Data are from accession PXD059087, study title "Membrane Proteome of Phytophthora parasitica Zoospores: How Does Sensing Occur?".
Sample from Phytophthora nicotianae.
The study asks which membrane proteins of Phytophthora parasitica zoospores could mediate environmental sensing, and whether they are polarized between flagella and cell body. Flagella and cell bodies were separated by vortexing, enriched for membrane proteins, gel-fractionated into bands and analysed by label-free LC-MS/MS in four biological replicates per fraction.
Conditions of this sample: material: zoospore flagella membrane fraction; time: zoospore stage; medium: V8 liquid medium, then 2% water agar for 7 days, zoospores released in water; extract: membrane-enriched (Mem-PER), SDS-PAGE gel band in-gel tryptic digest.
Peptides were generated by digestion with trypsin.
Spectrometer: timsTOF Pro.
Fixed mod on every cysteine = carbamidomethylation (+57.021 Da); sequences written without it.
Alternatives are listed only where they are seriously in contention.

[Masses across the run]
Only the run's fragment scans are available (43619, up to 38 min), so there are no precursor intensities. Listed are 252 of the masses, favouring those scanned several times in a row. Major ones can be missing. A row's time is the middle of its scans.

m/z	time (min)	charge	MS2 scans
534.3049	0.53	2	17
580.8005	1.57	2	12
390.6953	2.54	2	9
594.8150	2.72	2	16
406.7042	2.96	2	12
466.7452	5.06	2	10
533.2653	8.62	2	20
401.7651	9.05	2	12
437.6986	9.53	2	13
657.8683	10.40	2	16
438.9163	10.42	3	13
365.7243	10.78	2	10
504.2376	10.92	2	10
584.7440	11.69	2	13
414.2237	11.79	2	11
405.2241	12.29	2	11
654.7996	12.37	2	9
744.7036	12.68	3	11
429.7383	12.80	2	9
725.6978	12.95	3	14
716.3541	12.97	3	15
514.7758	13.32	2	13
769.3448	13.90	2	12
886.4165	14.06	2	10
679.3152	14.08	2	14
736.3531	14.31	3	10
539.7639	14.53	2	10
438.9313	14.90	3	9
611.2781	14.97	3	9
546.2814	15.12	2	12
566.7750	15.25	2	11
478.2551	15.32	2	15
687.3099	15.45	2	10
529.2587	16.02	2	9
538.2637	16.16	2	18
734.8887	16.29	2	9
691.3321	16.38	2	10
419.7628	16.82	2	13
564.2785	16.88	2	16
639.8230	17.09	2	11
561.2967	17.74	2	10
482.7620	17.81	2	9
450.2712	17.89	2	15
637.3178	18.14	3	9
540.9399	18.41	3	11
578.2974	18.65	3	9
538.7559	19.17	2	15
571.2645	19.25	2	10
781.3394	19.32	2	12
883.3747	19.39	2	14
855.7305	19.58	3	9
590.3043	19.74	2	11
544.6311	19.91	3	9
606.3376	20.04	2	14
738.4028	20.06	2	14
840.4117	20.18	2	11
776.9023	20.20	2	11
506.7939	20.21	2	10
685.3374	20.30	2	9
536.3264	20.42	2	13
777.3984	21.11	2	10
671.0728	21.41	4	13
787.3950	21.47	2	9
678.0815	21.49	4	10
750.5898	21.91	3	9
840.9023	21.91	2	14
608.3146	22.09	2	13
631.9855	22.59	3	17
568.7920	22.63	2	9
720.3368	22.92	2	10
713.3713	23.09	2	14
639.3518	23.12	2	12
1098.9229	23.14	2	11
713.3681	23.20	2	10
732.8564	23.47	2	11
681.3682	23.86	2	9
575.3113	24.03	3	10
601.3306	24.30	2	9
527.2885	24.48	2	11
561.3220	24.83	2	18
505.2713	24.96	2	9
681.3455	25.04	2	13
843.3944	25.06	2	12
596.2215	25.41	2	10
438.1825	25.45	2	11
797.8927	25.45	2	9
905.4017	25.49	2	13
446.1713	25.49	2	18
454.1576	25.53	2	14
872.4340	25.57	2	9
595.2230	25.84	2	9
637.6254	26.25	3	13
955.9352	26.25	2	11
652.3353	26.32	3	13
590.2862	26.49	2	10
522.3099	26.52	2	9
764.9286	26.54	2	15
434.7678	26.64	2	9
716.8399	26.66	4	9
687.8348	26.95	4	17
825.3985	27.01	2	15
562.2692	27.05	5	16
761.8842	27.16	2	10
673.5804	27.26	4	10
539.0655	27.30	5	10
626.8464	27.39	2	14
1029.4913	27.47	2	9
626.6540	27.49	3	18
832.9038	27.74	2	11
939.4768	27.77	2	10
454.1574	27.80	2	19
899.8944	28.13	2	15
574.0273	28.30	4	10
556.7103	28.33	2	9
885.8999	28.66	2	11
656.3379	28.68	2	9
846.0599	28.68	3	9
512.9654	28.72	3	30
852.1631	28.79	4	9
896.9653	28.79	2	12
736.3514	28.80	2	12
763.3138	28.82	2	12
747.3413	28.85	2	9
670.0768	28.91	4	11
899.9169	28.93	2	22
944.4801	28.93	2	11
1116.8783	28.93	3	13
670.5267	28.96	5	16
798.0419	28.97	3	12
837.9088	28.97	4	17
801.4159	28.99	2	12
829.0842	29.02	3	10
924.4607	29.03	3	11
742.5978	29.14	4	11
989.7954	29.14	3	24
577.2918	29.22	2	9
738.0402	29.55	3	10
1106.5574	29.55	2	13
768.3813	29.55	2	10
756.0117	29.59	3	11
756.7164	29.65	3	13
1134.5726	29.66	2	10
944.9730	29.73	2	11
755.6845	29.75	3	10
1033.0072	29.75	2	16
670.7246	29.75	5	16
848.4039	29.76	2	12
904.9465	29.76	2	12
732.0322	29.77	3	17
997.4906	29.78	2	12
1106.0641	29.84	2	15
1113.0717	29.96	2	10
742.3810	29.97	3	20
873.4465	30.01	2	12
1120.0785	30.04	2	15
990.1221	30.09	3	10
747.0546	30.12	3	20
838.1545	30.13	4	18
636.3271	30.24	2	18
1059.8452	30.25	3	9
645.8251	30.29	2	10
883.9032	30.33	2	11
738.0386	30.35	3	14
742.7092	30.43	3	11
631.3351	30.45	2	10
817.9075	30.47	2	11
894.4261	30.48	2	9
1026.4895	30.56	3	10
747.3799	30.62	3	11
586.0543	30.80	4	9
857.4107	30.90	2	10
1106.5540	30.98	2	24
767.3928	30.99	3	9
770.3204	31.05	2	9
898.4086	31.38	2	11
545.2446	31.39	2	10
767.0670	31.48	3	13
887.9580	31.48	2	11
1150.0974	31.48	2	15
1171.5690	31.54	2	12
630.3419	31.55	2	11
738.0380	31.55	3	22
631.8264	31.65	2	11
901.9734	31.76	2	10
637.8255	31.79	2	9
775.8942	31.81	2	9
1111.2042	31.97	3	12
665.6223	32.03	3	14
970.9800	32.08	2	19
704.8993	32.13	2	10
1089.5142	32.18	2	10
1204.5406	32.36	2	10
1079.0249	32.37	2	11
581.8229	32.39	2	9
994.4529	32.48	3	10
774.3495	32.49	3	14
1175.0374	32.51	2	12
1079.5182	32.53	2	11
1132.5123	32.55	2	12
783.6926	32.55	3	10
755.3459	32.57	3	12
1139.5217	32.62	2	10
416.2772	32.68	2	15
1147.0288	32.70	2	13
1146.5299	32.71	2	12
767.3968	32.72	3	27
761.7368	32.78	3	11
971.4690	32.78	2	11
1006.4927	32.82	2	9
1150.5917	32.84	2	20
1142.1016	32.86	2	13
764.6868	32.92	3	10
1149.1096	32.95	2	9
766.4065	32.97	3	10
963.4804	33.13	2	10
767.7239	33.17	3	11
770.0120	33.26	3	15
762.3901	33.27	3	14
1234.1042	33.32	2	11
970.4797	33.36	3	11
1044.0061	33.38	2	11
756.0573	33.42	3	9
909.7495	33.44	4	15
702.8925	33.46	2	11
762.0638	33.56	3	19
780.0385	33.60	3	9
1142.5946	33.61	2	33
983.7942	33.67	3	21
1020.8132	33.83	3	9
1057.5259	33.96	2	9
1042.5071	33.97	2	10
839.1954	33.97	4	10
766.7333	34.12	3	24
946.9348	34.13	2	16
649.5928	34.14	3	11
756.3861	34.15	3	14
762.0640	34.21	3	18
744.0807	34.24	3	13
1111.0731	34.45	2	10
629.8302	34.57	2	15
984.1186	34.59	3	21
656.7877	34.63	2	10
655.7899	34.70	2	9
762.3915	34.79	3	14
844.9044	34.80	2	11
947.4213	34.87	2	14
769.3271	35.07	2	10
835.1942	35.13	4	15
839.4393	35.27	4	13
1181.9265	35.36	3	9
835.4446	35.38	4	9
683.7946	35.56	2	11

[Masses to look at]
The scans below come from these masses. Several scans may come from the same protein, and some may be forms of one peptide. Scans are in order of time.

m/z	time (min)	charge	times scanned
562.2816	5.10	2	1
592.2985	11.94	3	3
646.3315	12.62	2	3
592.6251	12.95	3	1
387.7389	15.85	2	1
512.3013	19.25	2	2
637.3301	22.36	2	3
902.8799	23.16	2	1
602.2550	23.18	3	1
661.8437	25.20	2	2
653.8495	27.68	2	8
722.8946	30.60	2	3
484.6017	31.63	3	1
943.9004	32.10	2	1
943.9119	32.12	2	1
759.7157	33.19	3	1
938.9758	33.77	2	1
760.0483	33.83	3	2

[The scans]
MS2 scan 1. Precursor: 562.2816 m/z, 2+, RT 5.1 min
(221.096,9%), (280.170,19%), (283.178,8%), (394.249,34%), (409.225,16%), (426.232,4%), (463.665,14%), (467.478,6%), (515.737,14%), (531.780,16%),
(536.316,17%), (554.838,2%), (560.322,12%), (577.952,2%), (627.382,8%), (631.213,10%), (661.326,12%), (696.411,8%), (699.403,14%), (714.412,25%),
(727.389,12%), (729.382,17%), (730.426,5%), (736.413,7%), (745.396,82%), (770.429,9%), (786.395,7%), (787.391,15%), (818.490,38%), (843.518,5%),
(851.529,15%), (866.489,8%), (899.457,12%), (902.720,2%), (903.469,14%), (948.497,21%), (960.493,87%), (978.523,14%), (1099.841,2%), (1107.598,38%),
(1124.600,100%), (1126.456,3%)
Explained peaks: 560.322 y4, 745.396 y6, 903.469 y8, 960.493 y9, 221.096 b2
Candidate peptides:
#1 YGSANALHYK (90%)
From: Long-chain-fatty-acid--CoA ligase ACSBG2 (AM587_10016244, W2M584)

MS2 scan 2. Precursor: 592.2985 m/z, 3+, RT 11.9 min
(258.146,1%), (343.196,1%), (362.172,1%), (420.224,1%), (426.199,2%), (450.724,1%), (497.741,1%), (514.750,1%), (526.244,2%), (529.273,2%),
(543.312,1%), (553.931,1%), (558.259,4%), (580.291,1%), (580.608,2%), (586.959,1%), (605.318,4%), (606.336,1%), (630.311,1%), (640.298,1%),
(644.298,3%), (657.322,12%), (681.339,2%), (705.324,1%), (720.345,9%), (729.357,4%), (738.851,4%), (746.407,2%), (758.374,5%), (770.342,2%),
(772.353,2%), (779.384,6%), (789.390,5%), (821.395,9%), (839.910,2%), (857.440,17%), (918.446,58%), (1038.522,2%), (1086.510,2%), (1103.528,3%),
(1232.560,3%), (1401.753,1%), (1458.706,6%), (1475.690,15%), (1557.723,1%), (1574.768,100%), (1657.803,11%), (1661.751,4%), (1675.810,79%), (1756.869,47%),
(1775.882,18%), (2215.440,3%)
Explained peaks: 605.318 y5, 720.345 y6, 821.395 y7, 918.446 y8, 1103.528 y10, 1232.560 y11, 1475.690 y13, 1574.768 y14, 1675.810 y15, 543.312 b5, 857.440 b8, 258.146 y2-H2O, 450.724 y8-H2O 2+, 514.750 y9-H2O 2+, 1086.510 y10-NH3, 1557.723 y14-NH3, 1657.803 y15-H2O, 1038.522 b10-NH3
Candidate peptides:
#1 VTVDKEGQPTDTLDEK (99%)
From: Long-chain-fatty-acid--CoA ligase ACSBG2 (AM587_10016244, W2M584)

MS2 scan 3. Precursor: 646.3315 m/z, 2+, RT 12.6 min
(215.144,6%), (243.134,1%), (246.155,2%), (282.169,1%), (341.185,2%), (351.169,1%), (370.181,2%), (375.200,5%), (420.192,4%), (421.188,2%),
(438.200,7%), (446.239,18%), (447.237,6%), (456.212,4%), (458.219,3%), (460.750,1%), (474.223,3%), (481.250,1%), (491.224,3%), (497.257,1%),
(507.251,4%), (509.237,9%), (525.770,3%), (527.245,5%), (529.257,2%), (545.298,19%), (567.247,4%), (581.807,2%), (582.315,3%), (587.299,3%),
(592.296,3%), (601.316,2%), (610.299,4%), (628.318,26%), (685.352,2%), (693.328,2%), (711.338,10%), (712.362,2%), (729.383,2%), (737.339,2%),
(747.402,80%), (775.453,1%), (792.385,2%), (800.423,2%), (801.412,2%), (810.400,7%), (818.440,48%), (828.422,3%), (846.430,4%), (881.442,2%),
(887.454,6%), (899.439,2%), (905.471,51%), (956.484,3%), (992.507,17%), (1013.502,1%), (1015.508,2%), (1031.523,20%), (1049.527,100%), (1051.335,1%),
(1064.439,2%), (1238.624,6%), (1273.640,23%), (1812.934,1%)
Explained peaks: 246.155 y2, 375.200 y3, 446.239 y4, 545.298 y5, 747.402 y7, 818.440 y8, 905.471 y9, 992.507 y10, 1049.527 y11, 581.807 y12 2+, 243.134 b2, 474.223 b5, 846.430 b9, 729.383 y7-H2O, 800.423 y8-H2O, 801.412 y8-NH3, 887.454 y9-H2O, 1031.523 y11-H2O, 456.212 b5-H2O, 527.245 b6-H2O, 828.422 b9-H2O, 899.439 b10-H2O
Candidate peptides:
#1 EIGSSATTVAEAR (99%)
From: Long-chain-fatty-acid--CoA ligase ACSBG2 (AM587_10016244, W2M584)

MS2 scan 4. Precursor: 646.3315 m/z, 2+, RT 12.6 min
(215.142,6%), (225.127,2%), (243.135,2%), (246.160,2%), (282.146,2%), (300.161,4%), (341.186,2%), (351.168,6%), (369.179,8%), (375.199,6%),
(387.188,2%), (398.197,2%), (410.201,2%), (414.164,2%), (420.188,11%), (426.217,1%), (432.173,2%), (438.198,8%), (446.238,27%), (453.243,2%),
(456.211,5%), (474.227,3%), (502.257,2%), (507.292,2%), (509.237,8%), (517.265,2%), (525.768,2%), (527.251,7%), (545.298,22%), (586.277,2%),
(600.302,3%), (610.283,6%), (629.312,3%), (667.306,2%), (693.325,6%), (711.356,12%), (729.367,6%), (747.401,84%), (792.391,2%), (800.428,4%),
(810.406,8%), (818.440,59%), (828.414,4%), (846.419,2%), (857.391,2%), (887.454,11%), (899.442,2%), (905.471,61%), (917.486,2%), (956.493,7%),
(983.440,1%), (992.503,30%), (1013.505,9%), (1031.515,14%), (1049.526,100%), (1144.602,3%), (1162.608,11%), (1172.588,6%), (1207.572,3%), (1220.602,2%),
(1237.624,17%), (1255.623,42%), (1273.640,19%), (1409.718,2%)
The same precursor as scan 3 and at about the same time. The peaks in common include scan 3's y2, y3, y4, y7, y8, y9, y10 and y11.
Explained peaks: 246.160 y2, 375.199 y3, 446.238 y4, 747.401 y7, 818.440 y8, 905.471 y9, 453.243 y9 2+, 992.503 y10, 1049.526 y11, 1162.608 y12, 243.135 b2, 300.161 b3, 387.188 b4, 474.227 b5, 846.419 b9, 800.428 y8-H2O, 887.454 y9-H2O, 1031.515 y11-H2O, 1144.602 y12-H2O, 225.127 b2-H2O, 282.146 b3-H2O, 369.179 b4-H2O, 456.211 b5-H2O, 527.251 b6-H2O, 828.414 b9-H2O, 899.442 b10-H2O, 215.142 a2
Candidate peptides:
#1 EIGSSATTVAEAR (99%)
From: Long-chain-fatty-acid--CoA ligase ACSBG2 (AM587_10016244, W2M584)

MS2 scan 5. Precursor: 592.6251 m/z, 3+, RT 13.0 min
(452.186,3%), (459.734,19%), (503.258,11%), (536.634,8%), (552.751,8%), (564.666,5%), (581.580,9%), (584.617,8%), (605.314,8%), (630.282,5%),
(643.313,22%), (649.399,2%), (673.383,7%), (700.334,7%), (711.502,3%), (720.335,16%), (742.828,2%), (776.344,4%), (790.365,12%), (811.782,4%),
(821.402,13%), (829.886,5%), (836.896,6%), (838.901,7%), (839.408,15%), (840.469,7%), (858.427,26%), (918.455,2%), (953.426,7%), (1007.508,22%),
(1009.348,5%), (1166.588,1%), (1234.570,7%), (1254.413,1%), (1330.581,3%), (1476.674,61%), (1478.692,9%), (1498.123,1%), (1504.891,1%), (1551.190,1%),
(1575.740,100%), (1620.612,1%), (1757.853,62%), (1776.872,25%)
Relative to scan 2, this peptide measures about 0.98 Da heavier. Recurring here: scan 2's y5, y6, y7 and y8. Moved by the same mass: that scan's b8 to 858.427, y13 to 1476.674, y14 to 1575.740.
Explained peaks: 605.314 y5, 720.335 y6, 821.402 y7, 918.455 y8, 552.751 y10 2+, 1476.674 y13, 1575.740 y14, 838.901 y15 2+, 858.427 b8, 829.886 y15-H2O 2+
Candidate peptides:
#1 VTVDKEGQ(deam)PTDTLDEK (90%)
From: Long-chain-fatty-acid--CoA ligase ACSBG2 (AM587_10016244, W2M584)

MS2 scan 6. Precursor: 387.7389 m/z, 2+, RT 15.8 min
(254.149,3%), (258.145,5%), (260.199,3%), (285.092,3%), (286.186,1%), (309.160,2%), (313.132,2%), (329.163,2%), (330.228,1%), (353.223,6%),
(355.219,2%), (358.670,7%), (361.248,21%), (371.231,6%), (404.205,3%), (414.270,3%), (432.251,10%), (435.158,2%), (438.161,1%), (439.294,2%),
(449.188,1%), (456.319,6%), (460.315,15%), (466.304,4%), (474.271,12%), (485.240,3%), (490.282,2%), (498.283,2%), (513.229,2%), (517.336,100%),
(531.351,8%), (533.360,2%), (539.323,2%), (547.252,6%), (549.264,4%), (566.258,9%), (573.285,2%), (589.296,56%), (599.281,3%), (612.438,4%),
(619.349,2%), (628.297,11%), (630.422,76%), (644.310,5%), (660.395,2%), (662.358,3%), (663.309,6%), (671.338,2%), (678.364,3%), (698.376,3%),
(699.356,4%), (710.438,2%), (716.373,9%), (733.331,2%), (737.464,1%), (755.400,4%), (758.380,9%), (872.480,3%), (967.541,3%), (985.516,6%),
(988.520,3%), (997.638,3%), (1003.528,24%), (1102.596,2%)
Explained peaks: 260.199 y2, 361.248 y3, 460.315 y4, 517.336 y5, 630.422 y6, 258.145 b3, 371.231 internal-LGVT
Candidate peptides:
#1 GSLGVTLK (80%)
From: Long-chain-fatty-acid--CoA ligase ACSBG2 (AM587_10016244, W2M584), if the peptide is right

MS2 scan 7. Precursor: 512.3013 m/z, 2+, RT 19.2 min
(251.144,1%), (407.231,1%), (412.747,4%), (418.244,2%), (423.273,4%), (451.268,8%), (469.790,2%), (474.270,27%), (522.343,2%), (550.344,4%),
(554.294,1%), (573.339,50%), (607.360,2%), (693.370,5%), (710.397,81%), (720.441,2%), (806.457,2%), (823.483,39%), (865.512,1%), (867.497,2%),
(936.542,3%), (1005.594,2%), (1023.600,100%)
Explained peaks: 474.270 y4, 573.339 y5, 710.397 y6, 823.483 y7, 451.268 b4, 607.360 b6, 720.441 b7, 693.370 y6-NH3, 806.457 y7-NH3, 423.273 a4, 1023.600 precursor
Candidate peptides:
#1 SLLHVGLER (99%)
From: Long-chain-fatty-acid--CoA ligase ACSBG2 (AM587_10016244, W2M584)

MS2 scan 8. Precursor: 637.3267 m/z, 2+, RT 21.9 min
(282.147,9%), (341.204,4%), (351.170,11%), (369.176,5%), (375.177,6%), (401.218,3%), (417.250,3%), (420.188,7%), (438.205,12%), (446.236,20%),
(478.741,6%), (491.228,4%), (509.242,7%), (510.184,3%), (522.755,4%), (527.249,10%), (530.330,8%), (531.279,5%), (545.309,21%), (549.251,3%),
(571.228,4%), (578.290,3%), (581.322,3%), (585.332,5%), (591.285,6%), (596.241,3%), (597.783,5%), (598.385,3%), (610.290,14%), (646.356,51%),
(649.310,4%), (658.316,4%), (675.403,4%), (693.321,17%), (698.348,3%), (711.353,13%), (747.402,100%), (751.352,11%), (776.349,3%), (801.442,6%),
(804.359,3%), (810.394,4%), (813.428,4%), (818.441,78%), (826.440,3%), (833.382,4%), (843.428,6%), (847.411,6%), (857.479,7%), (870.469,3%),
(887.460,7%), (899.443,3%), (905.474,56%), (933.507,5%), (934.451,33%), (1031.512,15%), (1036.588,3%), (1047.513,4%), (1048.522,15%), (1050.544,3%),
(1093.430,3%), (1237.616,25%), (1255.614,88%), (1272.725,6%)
Against scan 3, this peptide measures about 18.01 Da lighter. Recurring here: that scan's y4, y5, y7, y8 and y9. Shifted by that mass: scan 3's y11 to 1031.512.
Explained peaks: 446.236 y4, 545.309 y5, 646.356 y6, 747.402 y7, 818.441 y8, 905.474 y9, 1031.512 y11, 369.176 b4, 527.249 b6, 899.443 b10, 887.460 y9-H2O, 478.741 y10-H2O 2+, 282.147 b3-H2O, 351.170 b4-H2O, 438.205 b5-H2O, 509.242 b6-H2O, 610.290 b7-H2O, 810.394 b9-H2O
Candidate peptides:
#1 EIGS(-h2o)SATTVAEAR (80%)
#2 E(-h2o)IGSSATTVAEAR (5%)
These differ only in where the modification sits.
From: Long-chain-fatty-acid--CoA ligase ACSBG2 (AM587_10016244, W2M584)

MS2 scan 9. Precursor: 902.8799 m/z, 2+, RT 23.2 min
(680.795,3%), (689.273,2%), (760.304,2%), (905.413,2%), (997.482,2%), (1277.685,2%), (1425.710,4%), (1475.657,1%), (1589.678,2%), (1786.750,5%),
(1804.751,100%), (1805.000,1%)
Explained peaks: 760.304 y7, 680.795 y12 2+, 689.273 b6, 1804.751 precursor
Candidate peptides:
#1 DTIDEDGWLHSGDCGK (60%)
From: Long-chain-fatty-acid--CoA ligase ACSBG2 (AM587_10016244, W2M584), if the peptide is right

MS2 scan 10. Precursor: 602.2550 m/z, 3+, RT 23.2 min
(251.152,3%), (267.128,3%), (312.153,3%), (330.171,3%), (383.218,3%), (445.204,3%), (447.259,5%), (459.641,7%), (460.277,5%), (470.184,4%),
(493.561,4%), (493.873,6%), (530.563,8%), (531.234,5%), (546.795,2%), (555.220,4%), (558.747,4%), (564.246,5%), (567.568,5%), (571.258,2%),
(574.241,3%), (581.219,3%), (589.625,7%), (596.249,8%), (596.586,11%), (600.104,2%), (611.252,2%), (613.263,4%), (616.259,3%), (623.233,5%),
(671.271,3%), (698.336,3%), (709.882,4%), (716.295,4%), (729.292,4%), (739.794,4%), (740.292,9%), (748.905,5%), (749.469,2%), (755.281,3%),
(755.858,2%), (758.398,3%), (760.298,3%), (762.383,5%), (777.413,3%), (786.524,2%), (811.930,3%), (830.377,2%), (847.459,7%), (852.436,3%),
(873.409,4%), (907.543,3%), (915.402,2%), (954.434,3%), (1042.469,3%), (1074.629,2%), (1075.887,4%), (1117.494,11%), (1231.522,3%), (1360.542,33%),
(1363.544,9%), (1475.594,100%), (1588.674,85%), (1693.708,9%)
Explained peaks: 623.233 y6, 760.298 y7, 558.747 y10 2+, 1231.522 y11, 616.259 y11 2+, 1360.542 y12, 1475.594 y13, 1588.674 y14, 330.171 b3, 574.241 b5, 729.292 y13-H2O 2+, 312.153 b3-H2O, 596.249 precursor-H2O 3+, 596.586 precursor-NH3 3+, 251.152 internal-LH
Candidate peptides:
#1 DTIDEDGWLHSGDCGK (90%)
From: Long-chain-fatty-acid--CoA ligase ACSBG2 (AM587_10016244, W2M584)

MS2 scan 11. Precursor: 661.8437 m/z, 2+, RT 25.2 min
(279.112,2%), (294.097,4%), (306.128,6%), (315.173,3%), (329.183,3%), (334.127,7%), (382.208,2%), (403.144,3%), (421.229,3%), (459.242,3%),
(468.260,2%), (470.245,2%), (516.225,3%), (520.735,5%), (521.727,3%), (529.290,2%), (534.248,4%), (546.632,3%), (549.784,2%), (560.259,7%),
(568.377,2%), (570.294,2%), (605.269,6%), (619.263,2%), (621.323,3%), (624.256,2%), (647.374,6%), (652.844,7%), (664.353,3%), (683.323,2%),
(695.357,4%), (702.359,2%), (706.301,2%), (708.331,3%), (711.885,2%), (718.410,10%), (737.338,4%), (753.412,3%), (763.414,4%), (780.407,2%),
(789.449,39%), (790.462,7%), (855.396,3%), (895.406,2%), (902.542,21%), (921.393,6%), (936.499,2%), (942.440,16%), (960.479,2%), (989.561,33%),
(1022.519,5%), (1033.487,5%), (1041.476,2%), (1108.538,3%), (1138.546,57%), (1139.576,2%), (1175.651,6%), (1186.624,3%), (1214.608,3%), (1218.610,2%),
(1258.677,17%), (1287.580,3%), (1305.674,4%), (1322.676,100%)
Explained peaks: 647.374 y6, 718.410 y7, 789.449 y8, 902.542 y9, 989.561 y10, 1175.651 y11, 334.127 b2, 534.248 b4, 605.269 b5, 403.144 b3-H2O, 470.245 b4-CH4SO, 516.225 b4-H2O, 306.128 a2, 652.844 precursor-H2O 2+, 1322.676 precursor
Candidate peptides:
#1 M(ox)WSIAAQTTGIK (99%)
From: Long-chain-fatty-acid--CoA ligase ACSBG2 (AM587_10016244, W2M584)

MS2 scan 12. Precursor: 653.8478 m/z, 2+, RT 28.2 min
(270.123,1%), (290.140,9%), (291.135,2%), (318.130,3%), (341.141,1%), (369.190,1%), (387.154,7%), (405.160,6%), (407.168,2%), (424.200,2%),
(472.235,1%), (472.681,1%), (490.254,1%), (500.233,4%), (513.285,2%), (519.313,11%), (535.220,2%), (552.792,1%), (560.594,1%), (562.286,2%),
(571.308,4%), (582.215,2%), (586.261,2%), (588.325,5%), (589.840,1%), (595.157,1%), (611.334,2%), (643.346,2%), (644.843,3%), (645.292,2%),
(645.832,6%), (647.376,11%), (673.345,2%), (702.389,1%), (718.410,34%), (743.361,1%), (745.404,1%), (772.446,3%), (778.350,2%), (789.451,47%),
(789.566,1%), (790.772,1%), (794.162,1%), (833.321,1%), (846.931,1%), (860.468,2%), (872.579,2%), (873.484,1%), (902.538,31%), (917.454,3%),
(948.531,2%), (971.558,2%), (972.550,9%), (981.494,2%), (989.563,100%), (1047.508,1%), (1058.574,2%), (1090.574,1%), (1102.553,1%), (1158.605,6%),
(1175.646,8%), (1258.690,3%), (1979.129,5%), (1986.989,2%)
Relative to scan 11, this peptide measures about 15.99 Da lighter. The peaks in common include scan 11's y6, y7, y8, y9, y10 and y11. Shifted by that mass: scan 11's b2 to 318.130.
Explained peaks: 519.313 y5, 647.376 y6, 718.410 y7, 789.451 y8, 902.538 y9, 989.563 y10, 1175.646 y11, 588.325 y11 2+, 318.130 b2, 405.160 b3, 1047.508 b10, 971.558 y10-H2O, 972.550 y10-NH3, 1158.605 y11-NH3, 387.154 b3-H2O, 500.233 b4-H2O, 644.843 precursor-H2O 2+
Candidate peptides:
#1 MWSIAAQTTGIK (99%)
From: Long-chain-fatty-acid--CoA ligase ACSBG2 (AM587_10016244, W2M584)

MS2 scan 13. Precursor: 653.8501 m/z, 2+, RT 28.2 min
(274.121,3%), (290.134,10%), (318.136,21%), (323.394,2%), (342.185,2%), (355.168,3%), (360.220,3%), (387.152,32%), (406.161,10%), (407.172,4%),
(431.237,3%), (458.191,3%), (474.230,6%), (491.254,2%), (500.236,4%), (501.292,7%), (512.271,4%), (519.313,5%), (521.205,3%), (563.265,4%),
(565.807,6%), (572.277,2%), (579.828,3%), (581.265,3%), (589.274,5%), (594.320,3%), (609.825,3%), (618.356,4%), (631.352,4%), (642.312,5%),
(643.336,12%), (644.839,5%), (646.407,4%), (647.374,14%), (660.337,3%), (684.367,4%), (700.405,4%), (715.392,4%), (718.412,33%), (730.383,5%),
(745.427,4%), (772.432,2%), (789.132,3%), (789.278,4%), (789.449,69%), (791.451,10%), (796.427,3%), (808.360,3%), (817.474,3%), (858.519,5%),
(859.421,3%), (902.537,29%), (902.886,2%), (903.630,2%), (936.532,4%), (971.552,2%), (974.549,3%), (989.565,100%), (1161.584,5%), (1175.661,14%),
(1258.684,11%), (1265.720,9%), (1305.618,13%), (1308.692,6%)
Same precursor as scan 12 and at about the same time. The peaks in common include scan 12's y5, y6, y7, y8, y9, y10 and y11.
Explained peaks: 519.313 y5, 647.374 y6, 718.412 y7, 789.449 y8, 902.537 y9, 989.565 y10, 1175.661 y11, 589.274 b5, 700.405 y7-H2O, 772.432 y8-NH3, 971.552 y10-H2O, 387.152 b3-H2O, 500.236 b4-H2O, 642.312 b6-H2O, 290.134 a2, 644.839 precursor-H2O 2+, 274.121 internal-WS
Candidate peptides:
#1 MWSIAAQTTGIK (99%)
From: Long-chain-fatty-acid--CoA ligase ACSBG2 (AM587_10016244, W2M584)

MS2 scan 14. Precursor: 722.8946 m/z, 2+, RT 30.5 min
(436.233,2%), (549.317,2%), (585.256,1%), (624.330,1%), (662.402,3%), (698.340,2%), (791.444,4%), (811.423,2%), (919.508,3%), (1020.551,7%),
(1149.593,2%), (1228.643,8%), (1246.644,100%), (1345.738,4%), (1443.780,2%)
Explained peaks: 436.233 y4, 549.317 y5, 662.402 y6, 791.444 y7, 919.508 y8, 1020.551 y9, 1149.593 y10, 1246.644 y11, 1228.643 y11-H2O, 585.256 internal-PETQE, 698.340 internal-PETQEL
Candidate peptides:
#1 VVPETQELIFGGR (99%)
From: Long-chain-fatty-acid--CoA ligase ACSBG2 (AM587_10016244, W2M584)

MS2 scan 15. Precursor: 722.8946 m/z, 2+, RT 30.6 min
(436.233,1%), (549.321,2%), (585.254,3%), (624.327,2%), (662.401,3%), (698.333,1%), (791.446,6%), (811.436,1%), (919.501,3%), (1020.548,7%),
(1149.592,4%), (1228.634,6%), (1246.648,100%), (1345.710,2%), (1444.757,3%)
The same precursor as scan 14 and at about the same time. Recurring here: that scan's y4, y5, y6, y7, y8, y9, y10 and y11.
Explained peaks: 436.233 y4, 549.321 y5, 662.401 y6, 791.446 y7, 919.501 y8, 1020.548 y9, 1149.592 y10, 1246.648 y11, 1345.710 y12, 1228.634 y11-H2O, 585.254 internal-PETQE
Candidate peptides:
#1 VVPETQELIFGGR (99%)
From: Long-chain-fatty-acid--CoA ligase ACSBG2 (AM587_10016244, W2M584)

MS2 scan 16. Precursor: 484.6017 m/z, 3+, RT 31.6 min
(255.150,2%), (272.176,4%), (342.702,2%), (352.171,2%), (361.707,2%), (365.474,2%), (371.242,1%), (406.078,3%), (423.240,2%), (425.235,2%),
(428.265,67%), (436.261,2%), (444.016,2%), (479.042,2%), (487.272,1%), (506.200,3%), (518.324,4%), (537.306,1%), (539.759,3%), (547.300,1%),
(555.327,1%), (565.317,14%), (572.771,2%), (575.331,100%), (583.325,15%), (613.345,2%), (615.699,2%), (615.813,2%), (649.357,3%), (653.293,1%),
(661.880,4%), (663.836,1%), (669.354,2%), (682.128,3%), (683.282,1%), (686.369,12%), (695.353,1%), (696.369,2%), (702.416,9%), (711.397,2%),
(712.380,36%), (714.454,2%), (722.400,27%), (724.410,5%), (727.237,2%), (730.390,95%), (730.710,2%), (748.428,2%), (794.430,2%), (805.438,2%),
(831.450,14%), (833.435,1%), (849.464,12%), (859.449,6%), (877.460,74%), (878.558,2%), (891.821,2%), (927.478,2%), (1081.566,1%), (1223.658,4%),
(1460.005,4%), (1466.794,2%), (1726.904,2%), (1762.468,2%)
Explained peaks: 272.176 y2, 371.242 y3, 428.265 y4, 575.331 y5, 722.400 y6, 361.707 y6 2+, 1223.658 y10, 661.880 y11 2+, 583.325 b5, 730.390 b6, 877.460 b7, 1081.566 b9, 255.150 y2-NH3, 565.317 b5-H2O, 712.380 b6-H2O, 859.449 b7-H2O, 555.327 a5, 849.464 a7
Candidate peptides:
#1 EVRPTFFFGVPR (99%)
From: Long-chain-fatty-acid--CoA ligase ACSBG2 (AM587_10016244, W2M584)

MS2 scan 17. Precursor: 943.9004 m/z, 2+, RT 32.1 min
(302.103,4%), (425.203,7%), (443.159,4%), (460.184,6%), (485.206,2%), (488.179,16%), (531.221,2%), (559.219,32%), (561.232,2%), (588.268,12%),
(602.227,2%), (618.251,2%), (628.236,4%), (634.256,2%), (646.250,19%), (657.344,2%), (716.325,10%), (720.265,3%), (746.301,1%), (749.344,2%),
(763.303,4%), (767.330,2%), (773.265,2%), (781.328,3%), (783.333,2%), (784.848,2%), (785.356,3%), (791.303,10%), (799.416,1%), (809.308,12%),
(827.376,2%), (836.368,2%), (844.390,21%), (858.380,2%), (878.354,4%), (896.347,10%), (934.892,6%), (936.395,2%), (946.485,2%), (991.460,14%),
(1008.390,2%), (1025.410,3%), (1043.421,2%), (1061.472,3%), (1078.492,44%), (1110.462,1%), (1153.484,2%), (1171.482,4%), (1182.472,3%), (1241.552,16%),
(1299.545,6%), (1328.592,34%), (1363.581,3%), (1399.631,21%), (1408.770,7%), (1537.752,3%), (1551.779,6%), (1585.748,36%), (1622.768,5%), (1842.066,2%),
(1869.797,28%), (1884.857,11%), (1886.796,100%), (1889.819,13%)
Explained peaks: 425.203 y3, 588.268 y4, 716.325 y5, 844.390 y6, 991.460 y7, 1078.492 y8, 1241.552 y9, 1328.592 y10, 1399.631 y11, 302.103 b3, 488.179 b4, 559.219 b5, 646.250 b6, 809.308 b7, 896.347 b8, 1043.421 b9, 1171.482 b10, 1299.545 b11, 827.376 y6-NH3, 1061.472 y8-NH3, 784.848 y12-NH3 2+, 628.236 b6-H2O, 791.303 b7-H2O, 878.354 b8-H2O, 1025.410 b9-H2O, 1153.484 b10-H2O, 460.184 a4, 531.221 a5, 934.892 precursor-H2O 2+, 1886.796 precursor, 485.206 internal-SYSF, 785.356 y12-NH3 2+ isotope
Candidate peptides:
#1 DGEWASYSFQQYYDK (99%)
From: Long-chain-fatty-acid--CoA ligase ACSBG2 (AM587_10016244, W2M584)

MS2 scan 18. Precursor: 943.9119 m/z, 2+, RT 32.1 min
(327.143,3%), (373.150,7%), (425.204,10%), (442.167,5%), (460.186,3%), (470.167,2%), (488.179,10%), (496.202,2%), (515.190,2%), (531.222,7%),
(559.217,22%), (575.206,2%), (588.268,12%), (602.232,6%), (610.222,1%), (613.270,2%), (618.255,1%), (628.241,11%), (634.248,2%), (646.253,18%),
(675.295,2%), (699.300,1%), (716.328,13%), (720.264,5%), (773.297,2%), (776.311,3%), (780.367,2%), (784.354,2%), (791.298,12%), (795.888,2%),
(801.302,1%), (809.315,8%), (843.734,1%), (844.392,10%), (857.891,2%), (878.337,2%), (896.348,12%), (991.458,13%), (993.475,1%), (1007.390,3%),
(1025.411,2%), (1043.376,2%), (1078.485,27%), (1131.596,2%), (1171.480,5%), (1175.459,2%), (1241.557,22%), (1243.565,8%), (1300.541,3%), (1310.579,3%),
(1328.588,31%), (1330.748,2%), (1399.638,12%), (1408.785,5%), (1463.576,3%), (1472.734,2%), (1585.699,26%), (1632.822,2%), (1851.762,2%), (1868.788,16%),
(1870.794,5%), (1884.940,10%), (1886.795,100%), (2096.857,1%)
The same precursor as scan 17 and at about the same time. Recurring here: scan 17's y4, y5, y6, y7, y8, y9, y10 and y11.
Explained peaks: 425.204 y3, 588.268 y4, 716.328 y5, 844.392 y6, 991.458 y7, 1078.485 y8, 1241.557 y9, 1328.588 y10, 1399.638 y11, 1585.699 y12, 857.891 y13 2+, 488.179 b4, 559.217 b5, 646.253 b6, 809.315 b7, 896.348 b8, 1171.480 b10, 699.300 y5-NH3, 1310.579 y10-H2O, 784.354 y12-H2O 2+, 470.167 b4-H2O, 628.241 b6-H2O, 791.298 b7-H2O, 878.337 b8-H2O, 1025.411 b9-H2O, 460.186 a4, 531.222 a5, 618.255 a6, 1886.795 precursor, 373.150 internal-GEW, 442.167 internal-YYD
Candidate peptides:
#1 DGEWASYSFQQYYDK (90%)
From: Long-chain-fatty-acid--CoA ligase ACSBG2 (AM587_10016244, W2M584)

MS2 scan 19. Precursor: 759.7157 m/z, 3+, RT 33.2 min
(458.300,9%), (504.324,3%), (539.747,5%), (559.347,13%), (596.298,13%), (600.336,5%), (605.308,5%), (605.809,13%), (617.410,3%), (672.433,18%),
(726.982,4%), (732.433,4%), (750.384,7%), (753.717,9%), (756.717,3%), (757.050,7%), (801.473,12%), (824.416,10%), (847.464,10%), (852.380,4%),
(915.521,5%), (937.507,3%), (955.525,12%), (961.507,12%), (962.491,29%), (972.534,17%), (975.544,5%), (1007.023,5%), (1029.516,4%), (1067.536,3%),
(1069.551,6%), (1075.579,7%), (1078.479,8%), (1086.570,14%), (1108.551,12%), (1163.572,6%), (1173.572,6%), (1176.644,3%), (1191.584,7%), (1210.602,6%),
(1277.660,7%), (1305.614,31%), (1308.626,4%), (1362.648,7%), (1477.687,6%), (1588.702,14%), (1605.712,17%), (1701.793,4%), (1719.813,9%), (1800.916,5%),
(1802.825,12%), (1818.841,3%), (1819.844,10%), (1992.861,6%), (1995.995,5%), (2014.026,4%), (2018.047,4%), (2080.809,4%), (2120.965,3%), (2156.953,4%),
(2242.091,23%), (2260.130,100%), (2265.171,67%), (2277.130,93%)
Explained peaks: 458.300 y4, 559.347 y5, 672.433 y6, 801.473 y7, 915.521 y8, 972.534 y9, 1086.570 y10, 600.336 y11 2+, 1007.023 y18 2+, 1078.479 b9, 539.747 b9 2+, 1191.584 b10, 596.298 b10 2+, 1305.614 b11, 1362.648 b12, 1605.712 b14, 1819.844 b16, 955.525 y9-NH3, 1069.551 y10-NH3, 1995.995 y18-NH3, 1173.572 b10-H2O, 1588.702 b14-NH3, 1701.793 b15-NH3, 1802.825 b16-NH3, 1163.572 a10, 753.717 precursor-H2O 3+
Candidate peptides:
#1 YTVLDHDFSINGNELTPTLK (90%)
From: Long-chain-fatty-acid--CoA ligase ACSBG2 (AM587_10016244, W2M584)

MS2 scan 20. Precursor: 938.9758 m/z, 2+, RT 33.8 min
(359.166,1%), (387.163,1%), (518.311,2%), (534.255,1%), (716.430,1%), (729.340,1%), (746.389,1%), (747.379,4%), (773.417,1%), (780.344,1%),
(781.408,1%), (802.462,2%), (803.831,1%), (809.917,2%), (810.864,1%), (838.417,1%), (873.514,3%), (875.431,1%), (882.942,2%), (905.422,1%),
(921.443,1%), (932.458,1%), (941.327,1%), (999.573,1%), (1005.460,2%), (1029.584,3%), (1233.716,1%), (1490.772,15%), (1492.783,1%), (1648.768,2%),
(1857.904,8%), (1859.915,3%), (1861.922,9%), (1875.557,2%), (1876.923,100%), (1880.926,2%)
Explained peaks: 518.311 y4, 802.462 y7, 873.514 y8, 1029.584 y10, 1490.772 y14, 781.408 y15 2+, 809.917 y16 2+, 838.417 y17 2+, 387.163 b5, 359.166 a5, 1876.923 precursor
Candidate peptides:
#1 NSGGAPCGFGVANAVVLMR (90%)
From: Long-chain-fatty-acid--CoA ligase ACSBG2 (AM587_10016244, W2M584)

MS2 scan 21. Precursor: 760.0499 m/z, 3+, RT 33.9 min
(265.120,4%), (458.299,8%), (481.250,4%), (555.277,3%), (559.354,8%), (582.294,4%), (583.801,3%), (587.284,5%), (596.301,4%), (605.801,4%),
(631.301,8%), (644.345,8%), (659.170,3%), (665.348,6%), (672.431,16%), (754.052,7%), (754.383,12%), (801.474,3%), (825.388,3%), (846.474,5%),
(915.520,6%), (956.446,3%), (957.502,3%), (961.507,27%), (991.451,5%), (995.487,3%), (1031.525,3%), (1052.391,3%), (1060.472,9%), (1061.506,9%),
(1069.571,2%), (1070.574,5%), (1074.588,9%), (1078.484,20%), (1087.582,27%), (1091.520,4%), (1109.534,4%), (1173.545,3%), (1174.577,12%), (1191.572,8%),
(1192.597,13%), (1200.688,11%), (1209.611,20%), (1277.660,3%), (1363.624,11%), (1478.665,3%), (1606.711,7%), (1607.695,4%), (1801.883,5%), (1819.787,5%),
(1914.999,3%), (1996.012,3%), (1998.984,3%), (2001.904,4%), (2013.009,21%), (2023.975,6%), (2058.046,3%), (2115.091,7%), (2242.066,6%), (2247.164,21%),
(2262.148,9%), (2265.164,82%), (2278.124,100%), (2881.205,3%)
Relative to scan 19, the neutral mass is about 1.00 Da heavier. Recurring here: scan 19's b9, b10, b10 2+, y4, y5, y6, y7 and y8. Moved by the same mass: scan 19's b12 to 1363.624, b14 to 1606.711, y10 to 1087.582.
Explained peaks: 458.299 y4, 559.354 y5, 672.431 y6, 801.474 y7, 915.520 y8, 1087.582 y10, 644.345 y12 2+, 1801.883 y16, 2115.091 y19, 265.120 b2, 991.451 b8, 1078.484 b9, 1191.572 b10, 596.301 b10 2+, 1363.624 b12, 1606.711 b14, 1069.571 y10-H2O, 1996.012 y18-H2O, 1060.472 b9-H2O, 1173.545 b10-H2O, 587.284 b10-H2O 2+, 2001.904 b18-NH3, 754.052 precursor-H2O 3+, 754.383 precursor-NH3 3+, 2278.124 precursor
Candidate peptides:
#1 YTVLDHDFSIN(deam)GNELTPTLK (98%)
From: Long-chain-fatty-acid--CoA ligase ACSBG2 (AM587_10016244, W2M584)

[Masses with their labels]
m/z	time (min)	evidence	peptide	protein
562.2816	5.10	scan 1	YGSANALHYK	Long-chain-fatty-acid--CoA ligase ACSBG2 (W2M584)
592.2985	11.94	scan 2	VTVDKEGQPTDTLDEK	Long-chain-fatty-acid--CoA ligase ACSBG2 (W2M584)
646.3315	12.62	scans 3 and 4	EIGSSATTVAEAR	Long-chain-fatty-acid--CoA ligase ACSBG2 (W2M584)
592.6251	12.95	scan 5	VTVDKEGQ(deam)PTDTLDEK	Long-chain-fatty-acid--CoA ligase ACSBG2 (W2M584)
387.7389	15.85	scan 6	GSLGVTLK (uncertain)	Long-chain-fatty-acid--CoA ligase ACSBG2 (W2M584), if the peptide is right
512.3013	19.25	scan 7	SLLHVGLER	Long-chain-fatty-acid--CoA ligase ACSBG2 (W2M584)
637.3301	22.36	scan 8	EIGS(-h2o)SATTVAEAR (site uncertain)	Long-chain-fatty-acid--CoA ligase ACSBG2 (W2M584)
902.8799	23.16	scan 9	DTIDEDGWLHSGDCGK (uncertain)	Long-chain-fatty-acid--CoA ligase ACSBG2 (W2M584), if the peptide is right
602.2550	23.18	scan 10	DTIDEDGWLHSGDCGK	Long-chain-fatty-acid--CoA ligase ACSBG2 (W2M584)
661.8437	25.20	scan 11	M(ox)WSIAAQTTGIK	Long-chain-fatty-acid--CoA ligase ACSBG2 (W2M584)
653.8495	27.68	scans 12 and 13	MWSIAAQTTGIK	Long-chain-fatty-acid--CoA ligase ACSBG2 (W2M584)
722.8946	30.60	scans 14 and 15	VVPETQELIFGGR	Long-chain-fatty-acid--CoA ligase ACSBG2 (W2M584)
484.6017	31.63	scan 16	EVRPTFFFGVPR	Long-chain-fatty-acid--CoA ligase ACSBG2 (W2M584)
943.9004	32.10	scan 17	DGEWASYSFQQYYDK	Long-chain-fatty-acid--CoA ligase ACSBG2 (W2M584)
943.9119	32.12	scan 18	DGEWASYSFQQYYDK	Long-chain-fatty-acid--CoA ligase ACSBG2 (W2M584)
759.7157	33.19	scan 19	YTVLDHDFSINGNELTPTLK	Long-chain-fatty-acid--CoA ligase ACSBG2 (W2M584)
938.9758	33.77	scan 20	NSGGAPCGFGVANAVVLMR	Long-chain-fatty-acid--CoA ligase ACSBG2 (W2M584)
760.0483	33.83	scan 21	YTVLDHDFSIN(deam)GNELTPTLK	Long-chain-fatty-acid--CoA ligase ACSBG2 (W2M584)

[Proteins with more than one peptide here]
- Scans 1, 2, 3, 4, 5, 7, 8, 10, 11, 12, 13, 14, 15, 16, 17, 18, 19, 20 and 21: 11 peptides of Long-chain-fatty-acid--CoA ligase ACSBG2 (AM587_10016244, W2M584). These scans cover residues 42-51, 53-67, 74-82, 297-308, 317-328, 350-368, 440-452, 467-482, 544-559, 566-578 and 608-627 of its 646 residues. Scans 6 and 9 may belong here too.